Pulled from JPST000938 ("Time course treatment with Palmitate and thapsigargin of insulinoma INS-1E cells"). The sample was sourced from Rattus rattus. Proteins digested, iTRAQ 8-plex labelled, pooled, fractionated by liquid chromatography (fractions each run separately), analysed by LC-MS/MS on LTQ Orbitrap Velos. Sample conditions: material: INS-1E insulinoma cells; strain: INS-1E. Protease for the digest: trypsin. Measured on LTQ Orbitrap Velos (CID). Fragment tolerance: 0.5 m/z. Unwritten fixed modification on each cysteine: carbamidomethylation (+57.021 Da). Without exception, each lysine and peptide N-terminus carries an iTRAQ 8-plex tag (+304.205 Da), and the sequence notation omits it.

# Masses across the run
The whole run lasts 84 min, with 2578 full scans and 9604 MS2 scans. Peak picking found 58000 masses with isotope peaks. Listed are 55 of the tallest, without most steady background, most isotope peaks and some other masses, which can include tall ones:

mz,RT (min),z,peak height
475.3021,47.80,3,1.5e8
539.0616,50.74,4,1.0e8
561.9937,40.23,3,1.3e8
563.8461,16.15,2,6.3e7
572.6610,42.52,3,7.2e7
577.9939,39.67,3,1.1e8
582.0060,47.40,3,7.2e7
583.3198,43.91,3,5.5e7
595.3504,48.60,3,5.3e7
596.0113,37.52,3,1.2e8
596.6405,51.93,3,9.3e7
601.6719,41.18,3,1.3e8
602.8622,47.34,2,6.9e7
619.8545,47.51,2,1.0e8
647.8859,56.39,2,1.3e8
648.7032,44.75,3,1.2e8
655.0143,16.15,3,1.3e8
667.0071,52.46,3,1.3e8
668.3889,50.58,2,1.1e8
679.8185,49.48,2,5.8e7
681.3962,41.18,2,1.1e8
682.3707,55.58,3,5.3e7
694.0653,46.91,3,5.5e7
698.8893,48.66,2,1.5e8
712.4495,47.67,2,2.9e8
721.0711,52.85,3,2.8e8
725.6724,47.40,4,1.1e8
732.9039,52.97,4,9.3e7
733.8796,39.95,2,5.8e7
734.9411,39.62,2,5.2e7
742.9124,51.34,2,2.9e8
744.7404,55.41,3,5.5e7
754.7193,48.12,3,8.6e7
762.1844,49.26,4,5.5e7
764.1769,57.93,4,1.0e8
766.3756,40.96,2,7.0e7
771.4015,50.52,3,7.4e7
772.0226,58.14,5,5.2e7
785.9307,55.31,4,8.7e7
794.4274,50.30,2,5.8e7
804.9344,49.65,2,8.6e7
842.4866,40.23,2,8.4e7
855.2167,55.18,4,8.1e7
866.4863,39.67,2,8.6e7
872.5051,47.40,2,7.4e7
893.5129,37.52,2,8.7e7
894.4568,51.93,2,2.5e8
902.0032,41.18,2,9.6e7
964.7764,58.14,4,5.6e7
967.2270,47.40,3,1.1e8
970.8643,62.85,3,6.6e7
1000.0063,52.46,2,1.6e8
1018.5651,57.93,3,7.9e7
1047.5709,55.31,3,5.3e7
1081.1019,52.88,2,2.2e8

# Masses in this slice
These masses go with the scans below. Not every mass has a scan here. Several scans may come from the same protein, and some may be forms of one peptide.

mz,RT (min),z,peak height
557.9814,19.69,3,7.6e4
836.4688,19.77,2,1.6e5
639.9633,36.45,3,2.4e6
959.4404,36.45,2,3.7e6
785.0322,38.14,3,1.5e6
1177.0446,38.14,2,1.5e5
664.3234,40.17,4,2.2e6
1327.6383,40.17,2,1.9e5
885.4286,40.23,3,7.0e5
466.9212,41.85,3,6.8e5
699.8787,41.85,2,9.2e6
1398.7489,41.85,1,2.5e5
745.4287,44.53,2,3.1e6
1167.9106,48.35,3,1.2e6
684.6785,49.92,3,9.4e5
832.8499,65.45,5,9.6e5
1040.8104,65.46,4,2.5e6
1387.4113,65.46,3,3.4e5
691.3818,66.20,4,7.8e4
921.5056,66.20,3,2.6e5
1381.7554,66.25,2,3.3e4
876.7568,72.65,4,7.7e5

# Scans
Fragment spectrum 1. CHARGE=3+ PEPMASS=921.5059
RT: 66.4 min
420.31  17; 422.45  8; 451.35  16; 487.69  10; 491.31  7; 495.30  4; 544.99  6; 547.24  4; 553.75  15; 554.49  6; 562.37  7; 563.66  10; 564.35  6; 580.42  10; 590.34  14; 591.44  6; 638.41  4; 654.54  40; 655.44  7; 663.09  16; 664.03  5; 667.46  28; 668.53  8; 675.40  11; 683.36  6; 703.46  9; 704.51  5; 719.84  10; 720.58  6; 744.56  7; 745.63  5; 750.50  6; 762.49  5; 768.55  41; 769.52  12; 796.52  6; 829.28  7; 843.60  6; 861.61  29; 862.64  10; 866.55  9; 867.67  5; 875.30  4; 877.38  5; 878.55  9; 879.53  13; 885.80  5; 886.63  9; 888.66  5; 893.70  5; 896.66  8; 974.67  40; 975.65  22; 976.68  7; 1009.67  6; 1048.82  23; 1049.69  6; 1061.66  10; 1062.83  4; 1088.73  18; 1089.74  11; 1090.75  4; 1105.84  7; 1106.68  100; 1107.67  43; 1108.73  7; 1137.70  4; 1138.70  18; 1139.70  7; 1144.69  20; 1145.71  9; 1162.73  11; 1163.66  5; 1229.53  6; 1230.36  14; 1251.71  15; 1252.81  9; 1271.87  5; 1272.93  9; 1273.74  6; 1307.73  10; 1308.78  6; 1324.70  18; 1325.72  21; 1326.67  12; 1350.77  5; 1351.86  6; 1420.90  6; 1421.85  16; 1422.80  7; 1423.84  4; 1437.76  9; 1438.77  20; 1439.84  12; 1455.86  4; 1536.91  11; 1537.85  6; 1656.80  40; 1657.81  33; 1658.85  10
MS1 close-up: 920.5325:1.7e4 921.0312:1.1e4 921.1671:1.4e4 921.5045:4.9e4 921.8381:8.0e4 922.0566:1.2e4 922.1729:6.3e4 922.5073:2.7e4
Leading candidate: ELQSVLSTYLW[Dioxidation]PLQTSEK
Est. probability: 0.90
Protein: Rho guanine nucleotide exchange factor 7 (Arhgef7, O55043, Rattus norvegicus)
Matched peaks:
mz,ion
451.35,y1
547.24,b2
553.75,y7 2+
562.37,y2-H2O
580.42,y2
654.54,b9-H2O 2+
663.09,y8 2+
667.46,y3
668.53,y3 iso1
675.40,b3
719.84,b10 2+ or y9 2+
750.50,y4-H2O
762.49,b4
768.55,y4
769.52,y4 iso1
843.60,b5-H2O
861.61,b5
862.64,b5 iso1
878.55,y5-H2O
879.53,y5-NH3
896.66,y5
974.67,b6
975.65,b6 iso1
1009.67,y6
1048.82,b15 2+
1061.66,b7
1062.83,b7 iso1
1088.73,y7-H2O
1089.74,y7-H2O iso1
1106.68,y7
1107.67,y7 iso1
1144.69,b8-H2O
1162.73,b8
1163.66,b8 iso1
1307.73,y8-NH3 or b9-H2O
1324.70,y8
1325.72,b9
1326.67,b9 iso1
1421.85,b10-NH3
1422.80,b10-NH3 iso1
1437.76,y9
1438.77,b10
1439.84,b10 iso1
1656.80,b11
1657.81,b11 iso1

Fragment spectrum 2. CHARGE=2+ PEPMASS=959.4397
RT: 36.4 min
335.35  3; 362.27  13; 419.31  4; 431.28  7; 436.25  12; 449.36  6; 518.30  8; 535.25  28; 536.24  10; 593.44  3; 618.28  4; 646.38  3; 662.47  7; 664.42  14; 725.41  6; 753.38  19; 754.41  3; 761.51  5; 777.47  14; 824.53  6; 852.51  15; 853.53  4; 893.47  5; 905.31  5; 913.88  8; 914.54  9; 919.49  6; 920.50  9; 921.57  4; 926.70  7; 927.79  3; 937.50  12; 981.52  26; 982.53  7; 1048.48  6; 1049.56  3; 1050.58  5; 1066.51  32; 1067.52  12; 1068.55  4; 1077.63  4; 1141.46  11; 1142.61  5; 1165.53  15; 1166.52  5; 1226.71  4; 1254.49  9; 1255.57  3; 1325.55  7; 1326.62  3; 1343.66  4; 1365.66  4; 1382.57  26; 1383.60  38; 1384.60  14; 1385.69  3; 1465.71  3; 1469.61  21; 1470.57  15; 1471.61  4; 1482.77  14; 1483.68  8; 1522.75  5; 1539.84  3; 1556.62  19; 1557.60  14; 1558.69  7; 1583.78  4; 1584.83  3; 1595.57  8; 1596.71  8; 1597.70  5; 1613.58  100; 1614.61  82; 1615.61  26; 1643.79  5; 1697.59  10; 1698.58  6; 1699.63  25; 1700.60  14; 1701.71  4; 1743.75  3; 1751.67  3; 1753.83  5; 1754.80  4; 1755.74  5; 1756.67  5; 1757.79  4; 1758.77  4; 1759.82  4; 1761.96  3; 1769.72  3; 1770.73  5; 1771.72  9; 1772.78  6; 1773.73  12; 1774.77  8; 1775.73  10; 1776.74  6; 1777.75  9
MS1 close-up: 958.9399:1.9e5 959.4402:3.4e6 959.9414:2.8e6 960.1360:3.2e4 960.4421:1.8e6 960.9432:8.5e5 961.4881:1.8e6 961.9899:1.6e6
Leading candidate: GSSGCVECLEVTCR
Est. probability: 0.99
Protein: Glutamine--tRNA ligase (Qars1, Q66H61, Rattus norvegicus)
Matched peaks:
mz,ion
362.27,b1
431.28,b2-H2O
436.25,y3
449.36,b2
535.25,y4
593.44,b4
646.38,y5-H2O
664.42,y5
725.41,a5
753.38,b5
754.41,b5 iso1
777.47,y6
824.53,a6
852.51,b6
853.53,b6 iso1
919.49,y7-H2O
920.50,y7-NH3
921.57,y7-NH3 iso1
937.50,y7
981.52,b7
982.53,b7 iso1
1048.48,y8-H2O
1066.51,y8
1067.52,y8 iso1
1141.46,b8
1142.61,b8 iso1
1165.53,y9
1166.52,y9 iso1
1254.49,b9
1255.57,b9 iso1
1325.55,y10
1326.62,y10 iso1
1382.57,y11
1383.60,b10
1384.60,b10 iso1
1469.61,y12
1470.57,y12 iso1
1482.77,b11
1483.68,b11 iso1
1556.62,y13
1557.60,y13 iso1
1583.78,b12
1584.83,b12 iso1
1743.75,b13

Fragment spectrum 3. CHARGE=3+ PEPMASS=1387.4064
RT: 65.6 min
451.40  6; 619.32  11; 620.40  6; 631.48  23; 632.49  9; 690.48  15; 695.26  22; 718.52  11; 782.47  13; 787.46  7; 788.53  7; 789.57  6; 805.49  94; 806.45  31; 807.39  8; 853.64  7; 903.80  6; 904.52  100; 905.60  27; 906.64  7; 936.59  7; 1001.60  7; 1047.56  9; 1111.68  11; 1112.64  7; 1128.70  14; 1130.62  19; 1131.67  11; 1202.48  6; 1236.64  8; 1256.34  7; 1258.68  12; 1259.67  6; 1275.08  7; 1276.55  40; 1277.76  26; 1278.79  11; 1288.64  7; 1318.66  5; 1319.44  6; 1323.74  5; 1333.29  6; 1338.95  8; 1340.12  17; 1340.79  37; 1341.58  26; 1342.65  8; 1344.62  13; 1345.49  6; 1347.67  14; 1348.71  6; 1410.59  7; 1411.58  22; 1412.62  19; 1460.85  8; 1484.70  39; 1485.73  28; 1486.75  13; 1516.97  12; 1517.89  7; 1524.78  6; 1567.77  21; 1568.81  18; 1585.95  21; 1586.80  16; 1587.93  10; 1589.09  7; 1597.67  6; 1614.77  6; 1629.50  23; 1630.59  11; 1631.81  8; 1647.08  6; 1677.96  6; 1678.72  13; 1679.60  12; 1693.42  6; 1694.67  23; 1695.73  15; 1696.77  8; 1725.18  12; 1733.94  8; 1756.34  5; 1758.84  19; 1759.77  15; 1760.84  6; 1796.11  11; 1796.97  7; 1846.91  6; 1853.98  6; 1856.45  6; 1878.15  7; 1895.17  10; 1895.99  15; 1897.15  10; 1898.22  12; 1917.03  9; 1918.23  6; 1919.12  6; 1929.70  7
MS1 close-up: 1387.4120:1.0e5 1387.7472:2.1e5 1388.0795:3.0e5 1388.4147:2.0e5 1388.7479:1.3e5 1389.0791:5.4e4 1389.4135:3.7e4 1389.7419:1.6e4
Leading candidate: SLNADVPEQLITPLVSLGHISM[Oxidation]LAPDQFASPM[Oxidation]K
Est. probability: 0.99
Protein: Sister chromatid cohesion protein PDS5 homolog A (Pds5a, A4L9P7, Rattus norvegicus)
Matched peaks:
mz,ion
451.40,y1
619.32,b3
620.40,b3 iso1
690.48,b4
695.26,y3
782.47,y4
787.46,b5-H2O
805.49,b5
806.45,b5 iso1
853.64,y5
904.52,b6
905.60,b6 iso1
936.59,y14 2+
1001.60,b7
1111.68,y7-NH3
1128.70,y7
1130.62,b8
1131.67,b8 iso1
1258.68,b9
1259.67,b9 iso1
1318.66,b22 2+
1323.74,y9-NH3
1338.95,y22 2+
1340.79,y9
1411.58,y10
1412.62,y10 iso1
1484.70,b11
1485.73,b11 iso1
1516.97,b26 2+
1524.78,y11
1567.77,b12-H2O
1568.81,b12-H2O iso1
1585.95,b12
1586.80,b12 iso1
1678.72,y28 2+
1758.84,y13
1759.77,y13 iso1
1796.11,b14
1796.97,b14 iso1
1853.98,y14-H2O
1878.15,b15-NH3
1895.17,b15

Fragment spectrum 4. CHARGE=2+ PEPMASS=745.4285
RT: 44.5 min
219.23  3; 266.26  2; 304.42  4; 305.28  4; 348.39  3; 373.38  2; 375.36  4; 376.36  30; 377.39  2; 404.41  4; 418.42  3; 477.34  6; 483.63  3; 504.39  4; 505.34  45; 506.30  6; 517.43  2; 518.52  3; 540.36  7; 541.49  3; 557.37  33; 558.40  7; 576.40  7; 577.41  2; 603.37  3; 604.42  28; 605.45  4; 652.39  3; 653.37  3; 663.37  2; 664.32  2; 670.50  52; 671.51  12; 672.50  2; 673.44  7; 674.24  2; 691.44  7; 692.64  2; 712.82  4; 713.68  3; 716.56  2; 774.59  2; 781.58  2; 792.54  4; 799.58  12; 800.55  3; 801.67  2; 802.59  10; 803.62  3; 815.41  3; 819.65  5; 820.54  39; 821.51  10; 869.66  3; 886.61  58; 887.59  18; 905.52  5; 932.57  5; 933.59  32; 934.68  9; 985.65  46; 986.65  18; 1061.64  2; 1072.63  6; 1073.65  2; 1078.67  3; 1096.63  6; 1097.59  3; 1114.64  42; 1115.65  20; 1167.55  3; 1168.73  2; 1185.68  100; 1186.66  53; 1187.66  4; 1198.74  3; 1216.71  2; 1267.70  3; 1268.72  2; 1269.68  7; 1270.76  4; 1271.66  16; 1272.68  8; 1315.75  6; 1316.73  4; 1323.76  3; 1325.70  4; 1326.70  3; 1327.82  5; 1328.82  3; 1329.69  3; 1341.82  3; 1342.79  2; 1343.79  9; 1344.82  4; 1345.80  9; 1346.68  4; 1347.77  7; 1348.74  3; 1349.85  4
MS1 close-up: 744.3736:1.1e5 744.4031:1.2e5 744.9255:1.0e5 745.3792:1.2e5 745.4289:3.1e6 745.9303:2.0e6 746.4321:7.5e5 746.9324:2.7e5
Leading candidate: AEVSELPSVVR
Est. probability: 0.99
Protein: Glycine--tRNA ligase (Gars1, Q5I0G4, Rattus norvegicus)
Matched peaks:
mz,ion
348.39,a1
373.38,y3
376.36,b1
377.39,b1 iso1
477.34,a2
505.34,b2
506.30,b2 iso1
540.36,y5-NH3
541.49,y5-NH3 iso1
557.37,y5
558.40,y5 iso1
576.40,a3
604.42,b3
605.45,b3 iso1
652.39,y6-H2O
663.37,a4
670.50,y6
671.51,y6 iso1
673.44,b4-H2O
691.44,b4
692.64,b4 iso1
781.58,y7-H2O
792.54,a5
799.58,y7
800.55,y7 iso1
802.59,b5-H2O
803.62,b5-H2O iso1
820.54,b5
821.51,b5 iso1
886.61,y8
887.59,y8 iso1
933.59,b6
934.68,b6 iso1
985.65,y9
986.65,y9 iso1
1096.63,y10-H2O
1114.64,y10
1115.65,y10 iso1
1198.74,b9-H2O
1216.71,b9
1315.75,b10
1316.73,b10 iso1

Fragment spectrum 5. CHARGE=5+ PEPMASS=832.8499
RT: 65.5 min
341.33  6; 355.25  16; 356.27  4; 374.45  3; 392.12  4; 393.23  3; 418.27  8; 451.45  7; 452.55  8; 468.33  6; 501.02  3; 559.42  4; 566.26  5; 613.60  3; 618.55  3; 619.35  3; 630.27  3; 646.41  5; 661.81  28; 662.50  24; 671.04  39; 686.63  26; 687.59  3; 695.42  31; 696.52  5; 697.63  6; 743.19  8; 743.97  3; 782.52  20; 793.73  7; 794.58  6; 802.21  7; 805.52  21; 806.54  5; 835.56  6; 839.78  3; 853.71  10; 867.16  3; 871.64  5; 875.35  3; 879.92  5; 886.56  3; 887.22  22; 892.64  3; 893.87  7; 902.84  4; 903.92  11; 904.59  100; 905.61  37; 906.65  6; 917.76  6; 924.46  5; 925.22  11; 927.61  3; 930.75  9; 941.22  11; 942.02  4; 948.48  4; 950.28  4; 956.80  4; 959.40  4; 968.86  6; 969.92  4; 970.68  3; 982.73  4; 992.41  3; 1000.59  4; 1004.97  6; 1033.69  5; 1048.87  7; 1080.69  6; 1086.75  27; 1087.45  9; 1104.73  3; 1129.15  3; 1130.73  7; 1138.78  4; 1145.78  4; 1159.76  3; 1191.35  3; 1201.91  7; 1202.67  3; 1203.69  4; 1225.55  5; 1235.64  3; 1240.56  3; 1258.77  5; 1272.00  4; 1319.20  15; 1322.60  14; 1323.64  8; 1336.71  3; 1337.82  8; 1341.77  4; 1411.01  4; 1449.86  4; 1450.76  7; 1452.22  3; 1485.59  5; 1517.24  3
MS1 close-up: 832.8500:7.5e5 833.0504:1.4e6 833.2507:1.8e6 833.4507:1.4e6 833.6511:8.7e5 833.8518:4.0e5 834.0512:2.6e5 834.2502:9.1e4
The same neutral mass as scan 3, at another charge and at about the same time. The peaks in common include scan 3's b5, b6, b8, b9, y1, y3 and y4.
Leading candidate: SLNADVPEQLITPLVSLGHISM[Oxidation]LAPDQFASPM[Oxidation]K
Est. probability: 0.99
Protein: Sister chromatid cohesion protein PDS5 homolog A (Pds5a, A4L9P7, Rattus norvegicus)
Matched peaks:
mz,ion
451.45,y1
662.50,a4
671.04,y9 2+
686.63,b10 2+
695.42,y3
696.52,y3 iso1
743.19,b11 2+
782.52,y4
805.52,b5
806.54,b5 iso1
835.56,y5-H2O
886.56,b6-H2O
904.59,b6
905.61,b6 iso1
930.75,y23 3+
1000.59,y6
1033.69,y16 2+
1130.73,b8
1258.77,b9
1319.20,b22 2+

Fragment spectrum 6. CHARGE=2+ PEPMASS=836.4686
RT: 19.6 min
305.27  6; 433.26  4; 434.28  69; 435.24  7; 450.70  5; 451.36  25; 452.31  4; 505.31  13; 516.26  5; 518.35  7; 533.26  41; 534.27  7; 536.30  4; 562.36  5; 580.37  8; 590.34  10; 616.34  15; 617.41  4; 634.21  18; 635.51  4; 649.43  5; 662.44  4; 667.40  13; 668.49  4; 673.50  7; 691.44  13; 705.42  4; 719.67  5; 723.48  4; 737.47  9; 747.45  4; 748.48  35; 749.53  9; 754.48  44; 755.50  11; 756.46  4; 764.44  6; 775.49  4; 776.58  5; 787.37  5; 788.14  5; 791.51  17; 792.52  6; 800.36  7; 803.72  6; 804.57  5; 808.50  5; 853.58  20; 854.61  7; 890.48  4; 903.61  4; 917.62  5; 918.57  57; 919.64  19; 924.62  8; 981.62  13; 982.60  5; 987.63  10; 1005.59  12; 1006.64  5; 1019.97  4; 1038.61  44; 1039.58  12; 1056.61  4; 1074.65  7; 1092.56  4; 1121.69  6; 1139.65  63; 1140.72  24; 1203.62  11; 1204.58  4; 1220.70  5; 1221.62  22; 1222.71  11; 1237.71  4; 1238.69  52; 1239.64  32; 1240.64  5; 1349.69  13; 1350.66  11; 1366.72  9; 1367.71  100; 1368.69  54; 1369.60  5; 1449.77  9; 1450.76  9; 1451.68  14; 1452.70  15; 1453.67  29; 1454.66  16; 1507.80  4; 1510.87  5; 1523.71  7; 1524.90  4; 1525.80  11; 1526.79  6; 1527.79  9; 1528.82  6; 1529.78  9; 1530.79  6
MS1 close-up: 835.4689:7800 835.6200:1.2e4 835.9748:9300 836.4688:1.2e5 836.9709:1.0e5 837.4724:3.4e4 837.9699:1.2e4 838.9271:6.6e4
Leading candidate: EVTGGAVSSEK
Est. probability: 0.99
Protein: Conserved oligomeric Golgi complex subunit 2 (Cog2, A6KJ08, Rattus norvegicus)
Matched peaks:
mz,ion
433.26,y1-H2O
434.28,b1
435.24,b1 iso1
451.36,y1
452.31,y1 iso1
505.31,a2
533.26,b2
534.27,b2 iso1
562.36,y2-H2O
580.37,y2
616.34,b3-H2O
649.43,y3-H2O
667.40,y3
668.49,y3 iso1
673.50,b4-H2O
691.44,b4
737.47,y4-NH3
748.48,b5
749.53,b5 iso1
754.48,y4
755.50,y4 iso1
791.51,a6
853.58,y5
854.61,y5 iso1
918.57,b7
919.64,b7 iso1
924.62,y6
981.62,y7
982.60,y7 iso1
987.63,b8-H2O
1005.59,b8
1006.64,b8 iso1
1038.61,y8
1039.58,y8 iso1
1074.65,b9-H2O
1092.56,b9
1121.69,y9-H2O
1139.65,y9
1140.72,y9 iso1
1203.62,b10-H2O
1204.58,b10-H2O iso1
1220.70,y10-H2O
1221.62,b10
1222.71,b10 iso1
1238.69,y10
1239.64,y10 iso1

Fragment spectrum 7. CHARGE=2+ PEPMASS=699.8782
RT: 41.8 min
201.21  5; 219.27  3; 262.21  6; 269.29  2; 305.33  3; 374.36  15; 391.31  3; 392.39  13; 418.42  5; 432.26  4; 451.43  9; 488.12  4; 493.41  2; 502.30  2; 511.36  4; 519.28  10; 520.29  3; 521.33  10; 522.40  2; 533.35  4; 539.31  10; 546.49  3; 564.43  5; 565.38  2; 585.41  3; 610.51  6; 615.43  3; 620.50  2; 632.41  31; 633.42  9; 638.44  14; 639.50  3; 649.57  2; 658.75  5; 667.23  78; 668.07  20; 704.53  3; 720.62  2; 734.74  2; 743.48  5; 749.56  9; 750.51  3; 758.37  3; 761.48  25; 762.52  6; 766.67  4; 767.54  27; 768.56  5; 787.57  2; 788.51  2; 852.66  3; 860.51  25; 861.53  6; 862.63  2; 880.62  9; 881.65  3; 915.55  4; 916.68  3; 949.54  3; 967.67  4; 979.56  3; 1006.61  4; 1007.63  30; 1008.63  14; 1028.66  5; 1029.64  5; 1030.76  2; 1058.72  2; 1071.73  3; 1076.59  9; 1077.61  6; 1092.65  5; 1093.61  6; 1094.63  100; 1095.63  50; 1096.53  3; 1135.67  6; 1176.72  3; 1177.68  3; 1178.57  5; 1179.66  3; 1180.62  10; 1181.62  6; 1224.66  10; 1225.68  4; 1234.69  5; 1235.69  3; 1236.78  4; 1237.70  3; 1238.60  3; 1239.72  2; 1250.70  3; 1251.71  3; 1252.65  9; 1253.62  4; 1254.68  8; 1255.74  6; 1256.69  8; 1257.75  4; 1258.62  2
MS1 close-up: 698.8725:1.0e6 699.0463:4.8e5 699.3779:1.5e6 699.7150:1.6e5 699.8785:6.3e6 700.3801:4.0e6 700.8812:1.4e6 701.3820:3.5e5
Leading candidate: SFVELSGAER
Est. probability: 0.99
Protein: Nucleoporin 160 (Nup160, D3ZBL6, Rattus norvegicus)
Matched peaks:
mz,ion
392.39,b1
432.26,y4
502.30,y5-NH3
511.36,a2
519.28,y5
520.29,y5 iso1
521.33,b2-H2O
539.31,b2
610.51,a3
615.43,y6-NH3
620.50,b3-H2O
632.41,y6
633.42,y6 iso1
638.44,b3
639.50,b3 iso1
743.48,y7-H2O
749.56,b4-H2O
761.48,y7
762.52,y7 iso1
767.54,b4
768.56,b4 iso1
860.51,y8
861.53,y8 iso1
880.62,b5
881.65,b5 iso1
949.54,b6-H2O
967.67,b6
1006.61,b7-H2O
1007.63,y9
1008.63,y9 iso1
1224.66,b9
1225.68,b9 iso1

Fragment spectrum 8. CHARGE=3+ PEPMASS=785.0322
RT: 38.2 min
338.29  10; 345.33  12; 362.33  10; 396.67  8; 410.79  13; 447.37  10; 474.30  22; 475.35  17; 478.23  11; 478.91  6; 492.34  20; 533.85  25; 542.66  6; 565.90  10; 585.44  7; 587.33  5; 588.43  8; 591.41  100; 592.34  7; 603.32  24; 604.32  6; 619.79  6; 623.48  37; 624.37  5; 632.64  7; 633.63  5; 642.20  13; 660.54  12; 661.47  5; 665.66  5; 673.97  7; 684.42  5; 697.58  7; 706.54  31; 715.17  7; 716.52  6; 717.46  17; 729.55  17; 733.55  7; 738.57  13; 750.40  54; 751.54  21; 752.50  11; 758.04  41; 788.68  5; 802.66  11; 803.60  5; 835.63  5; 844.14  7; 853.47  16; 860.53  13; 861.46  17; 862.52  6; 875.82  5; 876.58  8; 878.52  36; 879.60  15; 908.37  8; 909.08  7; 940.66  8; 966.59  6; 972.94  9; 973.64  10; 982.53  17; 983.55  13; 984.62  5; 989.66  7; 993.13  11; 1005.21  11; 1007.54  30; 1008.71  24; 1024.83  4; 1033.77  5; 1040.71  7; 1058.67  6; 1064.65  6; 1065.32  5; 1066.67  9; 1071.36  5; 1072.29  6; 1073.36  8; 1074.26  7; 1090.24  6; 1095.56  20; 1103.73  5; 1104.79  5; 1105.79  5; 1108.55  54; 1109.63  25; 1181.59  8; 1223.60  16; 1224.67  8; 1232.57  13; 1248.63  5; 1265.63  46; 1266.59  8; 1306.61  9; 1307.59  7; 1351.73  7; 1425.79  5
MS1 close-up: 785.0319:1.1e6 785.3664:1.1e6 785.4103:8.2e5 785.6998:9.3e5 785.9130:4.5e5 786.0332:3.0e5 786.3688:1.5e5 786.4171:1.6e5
Leading candidate: RAQCYM[Oxidation]DTEQFEEAVR
Est. probability: 0.99
Protein: DnaJ homolog subfamily C member 7 (Dnajc7, A0A0G2K435, Rattus norvegicus)
Matched peaks:
mz,ion
345.33,y3
410.79,b4 2+
474.30,y4
492.34,b5 2+
565.90,b6 2+
603.32,y5
604.32,y5 iso1
623.48,b7 2+
660.54,b3
661.47,b3 iso1
673.97,b8 2+
729.55,b9-H2O 2+
738.57,b9 2+
750.40,y6
751.54,y6 iso1
802.66,b10 2+
860.53,y7-H2O
861.46,y7-NH3
862.52,y7-NH3 iso1
878.52,y7
879.60,y7 iso1
940.66,b12 2+
966.59,b5-NH3
1005.21,b13 2+
1007.54,y8
1008.71,y8 iso1
1040.71,b14 2+
1090.24,b15 2+
1108.55,y9
1109.63,y9 iso1
1223.60,y10
1224.67,y10 iso1

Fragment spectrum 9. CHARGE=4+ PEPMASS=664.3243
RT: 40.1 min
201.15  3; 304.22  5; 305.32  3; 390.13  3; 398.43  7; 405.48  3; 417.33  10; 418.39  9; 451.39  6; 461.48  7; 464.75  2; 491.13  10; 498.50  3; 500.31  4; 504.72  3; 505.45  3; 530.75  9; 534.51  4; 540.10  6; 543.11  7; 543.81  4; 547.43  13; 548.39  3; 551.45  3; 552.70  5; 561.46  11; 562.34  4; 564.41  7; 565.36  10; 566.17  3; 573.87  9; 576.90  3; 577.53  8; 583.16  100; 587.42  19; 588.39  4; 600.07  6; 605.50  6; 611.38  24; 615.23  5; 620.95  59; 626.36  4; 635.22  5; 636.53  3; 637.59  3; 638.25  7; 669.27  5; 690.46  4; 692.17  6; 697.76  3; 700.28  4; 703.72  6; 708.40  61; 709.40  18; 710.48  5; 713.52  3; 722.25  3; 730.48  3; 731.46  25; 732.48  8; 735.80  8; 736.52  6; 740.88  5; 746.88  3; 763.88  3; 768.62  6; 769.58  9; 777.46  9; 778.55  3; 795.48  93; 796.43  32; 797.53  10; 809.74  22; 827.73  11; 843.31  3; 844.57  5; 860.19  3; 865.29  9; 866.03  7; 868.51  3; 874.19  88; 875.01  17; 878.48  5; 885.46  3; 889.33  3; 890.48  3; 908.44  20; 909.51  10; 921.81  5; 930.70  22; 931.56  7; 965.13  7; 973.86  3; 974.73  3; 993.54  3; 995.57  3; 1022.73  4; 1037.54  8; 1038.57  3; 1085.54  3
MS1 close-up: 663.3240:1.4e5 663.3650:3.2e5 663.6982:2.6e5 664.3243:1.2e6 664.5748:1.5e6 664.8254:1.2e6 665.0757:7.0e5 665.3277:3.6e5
Leading candidate: LEDSENHRNAFEISGSM[Oxidation]IER
Est. probability: 0.99
Protein: Rho guanine nucleotide exchange factor 7 (Arhgef7, O55043, Rattus norvegicus)
Matched peaks:
mz,ion
304.22,y2
417.33,y3
491.13,b10 3+
547.43,b2
548.39,b2 iso1
564.41,y4
565.36,b7 2+
583.16,b12 3+
620.95,b13 3+
708.40,y6
709.40,y6 iso1
731.46,b4-H2O
732.48,b4-H2O iso1
777.46,y7-H2O
778.55,y7-H2O iso1
795.48,y7
796.43,y7 iso1
809.74,b11 2+
827.73,b19 3+
874.19,b12 2+
878.48,b5
908.44,y8
909.51,y8 iso1
930.70,b13 2+
1037.54,y9
1038.57,y9 iso1

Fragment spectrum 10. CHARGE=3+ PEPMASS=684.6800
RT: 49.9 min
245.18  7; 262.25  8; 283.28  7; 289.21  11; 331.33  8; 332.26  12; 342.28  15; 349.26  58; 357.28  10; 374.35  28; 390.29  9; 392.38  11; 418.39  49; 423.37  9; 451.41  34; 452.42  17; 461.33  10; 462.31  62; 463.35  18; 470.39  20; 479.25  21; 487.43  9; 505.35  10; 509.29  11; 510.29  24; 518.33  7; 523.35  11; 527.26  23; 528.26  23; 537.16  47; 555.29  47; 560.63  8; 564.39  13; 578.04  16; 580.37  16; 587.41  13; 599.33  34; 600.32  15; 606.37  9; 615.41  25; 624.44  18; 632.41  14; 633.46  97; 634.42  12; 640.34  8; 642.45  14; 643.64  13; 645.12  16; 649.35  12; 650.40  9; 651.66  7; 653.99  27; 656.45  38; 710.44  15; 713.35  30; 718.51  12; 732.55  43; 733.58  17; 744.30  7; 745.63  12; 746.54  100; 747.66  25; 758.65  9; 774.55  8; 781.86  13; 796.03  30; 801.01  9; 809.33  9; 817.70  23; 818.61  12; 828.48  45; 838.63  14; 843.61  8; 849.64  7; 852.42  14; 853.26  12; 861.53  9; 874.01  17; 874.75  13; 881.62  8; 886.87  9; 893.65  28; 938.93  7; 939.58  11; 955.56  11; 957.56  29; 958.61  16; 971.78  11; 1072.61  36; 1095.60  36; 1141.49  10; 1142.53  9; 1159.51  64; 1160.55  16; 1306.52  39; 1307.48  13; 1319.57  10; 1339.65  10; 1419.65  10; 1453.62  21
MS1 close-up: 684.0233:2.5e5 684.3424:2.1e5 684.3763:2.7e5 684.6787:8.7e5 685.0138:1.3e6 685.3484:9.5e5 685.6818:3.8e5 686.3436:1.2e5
Leading candidate: LSQIFSDEDNHLSSR
Est. probability: 0.99
Protein: Ral guanine nucleotide dissociation stimulator like 3 (Ralgdsl3, A0ABK0LCF5, Rattus norvegicus)
Matched peaks:
mz,ion
245.18,y2-NH3
262.25,y2
331.33,y3-H2O
332.26,y3-NH3
349.26,y3
357.28,y6 2+
390.29,a1
418.39,b1
462.31,y4
463.35,y4 iso1
479.25,y8 2+
487.43,b2-H2O
505.35,b2
537.16,y9 2+
580.37,y10 2+
599.33,y5
600.32,y5 iso1
615.41,b3-H2O
633.46,b3
634.42,b3 iso1
653.99,y11 2+
710.44,y12 2+
713.35,y6
718.51,a4 or b10-H2O 2+
746.54,b4
747.66,b4 iso1
774.55,y13 2+
796.03,b11 2+
828.48,y7
843.61,b12-H2O 2+
852.42,b12 2+
893.65,b5
939.58,b14 2+
957.56,y8
958.61,y8 iso1
1072.61,y9
1095.60,b7
1159.51,y10
1160.55,y10 iso1
1306.52,y11
1307.48,y11 iso1
1339.65,b9
1419.65,y12

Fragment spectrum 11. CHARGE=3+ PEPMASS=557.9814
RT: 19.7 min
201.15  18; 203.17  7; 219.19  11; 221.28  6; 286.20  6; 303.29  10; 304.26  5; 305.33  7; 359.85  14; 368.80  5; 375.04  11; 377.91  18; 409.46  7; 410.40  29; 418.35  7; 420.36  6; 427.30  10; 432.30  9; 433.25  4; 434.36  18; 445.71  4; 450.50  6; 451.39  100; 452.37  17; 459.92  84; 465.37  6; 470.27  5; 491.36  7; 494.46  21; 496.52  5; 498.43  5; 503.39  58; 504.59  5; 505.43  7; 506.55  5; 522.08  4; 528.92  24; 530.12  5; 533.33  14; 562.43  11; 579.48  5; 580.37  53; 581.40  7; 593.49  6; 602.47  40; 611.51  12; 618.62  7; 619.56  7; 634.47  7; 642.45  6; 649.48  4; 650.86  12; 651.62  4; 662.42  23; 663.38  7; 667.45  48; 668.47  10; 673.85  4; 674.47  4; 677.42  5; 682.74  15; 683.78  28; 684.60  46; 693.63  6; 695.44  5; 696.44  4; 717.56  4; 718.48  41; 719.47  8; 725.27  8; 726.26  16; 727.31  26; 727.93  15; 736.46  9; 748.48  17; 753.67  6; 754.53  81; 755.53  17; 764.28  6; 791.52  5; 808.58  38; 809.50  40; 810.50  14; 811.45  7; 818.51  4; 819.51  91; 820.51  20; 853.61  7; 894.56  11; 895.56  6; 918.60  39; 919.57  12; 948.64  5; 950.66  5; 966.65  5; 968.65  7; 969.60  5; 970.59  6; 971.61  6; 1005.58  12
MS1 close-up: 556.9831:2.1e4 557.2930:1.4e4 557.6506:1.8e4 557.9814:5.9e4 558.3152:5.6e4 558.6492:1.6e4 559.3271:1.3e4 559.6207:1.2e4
The same neutral mass as scan 6, at another charge and at about the same time. Recurring here: that scan's b5, b7, b8, y1, y2, y3, y4 and y5.
Leading candidate: EVTGGAVSSEK
Est. probability: 0.99
Protein: Conserved oligomeric Golgi complex subunit 2 (Cog2, A6KJ08, Rattus norvegicus)
Matched peaks:
mz,ion
375.04,b5 2+
377.91,y4 2+
410.40,b6 2+
427.30,y5 2+
434.36,b1
451.39,y1
452.37,y1 iso1
459.92,b7 2+
491.36,y7 2+
494.46,b8-H2O 2+
503.39,b8 2+
505.43,a2
533.33,b2
562.43,y2-H2O
580.37,y2
581.40,y2 iso1
602.47,b10-H2O 2+
634.47,b3
649.48,y3-H2O
667.45,y3
668.47,y3 iso1
736.46,y4-H2O
748.48,b5
754.53,y4
755.53,y4 iso1
819.51,b6
820.51,b6 iso1
853.61,y5
918.60,b7
919.57,b7 iso1
1005.58,b8

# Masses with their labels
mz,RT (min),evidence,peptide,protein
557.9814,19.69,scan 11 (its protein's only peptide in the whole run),EVTGGAVSSEK,Cog2 (rests on one peptide)
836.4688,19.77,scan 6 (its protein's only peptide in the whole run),EVTGGAVSSEK,Cog2 (rests on one peptide)
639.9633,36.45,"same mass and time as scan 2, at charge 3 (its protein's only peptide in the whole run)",GSSGCVECLEVTCR,Qars1 (rests on one peptide)
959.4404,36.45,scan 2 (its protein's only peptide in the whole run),GSSGCVECLEVTCR,Qars1 (rests on one peptide)
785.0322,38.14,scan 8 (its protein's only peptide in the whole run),RAQCYM[Oxidation]DTEQFEEAVR,Dnajc7 (rests on one peptide)
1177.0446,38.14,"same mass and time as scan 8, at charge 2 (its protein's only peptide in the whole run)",RAQCYM[Oxidation]DTEQFEEAVR,Dnajc7 (rests on one peptide)
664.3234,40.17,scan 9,LEDSENHRNAFEISGSM[Oxidation]IER,Arhgef7
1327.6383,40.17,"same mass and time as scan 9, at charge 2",LEDSENHRNAFEISGSM[Oxidation]IER,Arhgef7
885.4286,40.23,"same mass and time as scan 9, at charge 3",LEDSENHRNAFEISGSM[Oxidation]IER,Arhgef7
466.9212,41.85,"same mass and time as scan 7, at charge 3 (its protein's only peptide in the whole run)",SFVELSGAER,Nup160 (rests on one peptide)
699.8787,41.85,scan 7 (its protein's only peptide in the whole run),SFVELSGAER,Nup160 (rests on one peptide)
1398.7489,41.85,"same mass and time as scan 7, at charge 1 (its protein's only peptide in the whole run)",SFVELSGAER,Nup160 (rests on one peptide)
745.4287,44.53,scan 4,AEVSELPSVVR,Gars1
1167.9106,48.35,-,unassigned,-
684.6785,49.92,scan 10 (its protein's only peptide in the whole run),LSQIFSDEDNHLSSR,Ralgdsl3 (rests on one peptide)
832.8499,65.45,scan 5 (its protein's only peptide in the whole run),SLNADVPEQLITPLVSLGHISM[Oxidation]LAPDQFASPM[Oxidation]K,Pds5a (rests on one peptide)
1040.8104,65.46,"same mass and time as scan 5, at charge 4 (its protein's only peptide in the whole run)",SLNADVPEQLITPLVSLGHISM[Oxidation]LAPDQFASPM[Oxidation]K,Pds5a (rests on one peptide)
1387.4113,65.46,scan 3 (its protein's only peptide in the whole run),SLNADVPEQLITPLVSLGHISM[Oxidation]LAPDQFASPM[Oxidation]K,Pds5a (rests on one peptide)
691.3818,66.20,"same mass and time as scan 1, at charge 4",ELQSVLSTYLW[Dioxidation]PLQTSEK,Arhgef7
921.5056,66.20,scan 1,ELQSVLSTYLW[Dioxidation]PLQTSEK,Arhgef7
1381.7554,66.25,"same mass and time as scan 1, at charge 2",ELQSVLSTYLW[Dioxidation]PLQTSEK,Arhgef7
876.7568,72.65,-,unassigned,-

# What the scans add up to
- Scans 1 and 9: 2 peptides of Rho guanine nucleotide exchange factor 7 (Arhgef7, O55043, Rattus norvegicus). These scans cover residues 111-128 and 358-377 of its 646 residues.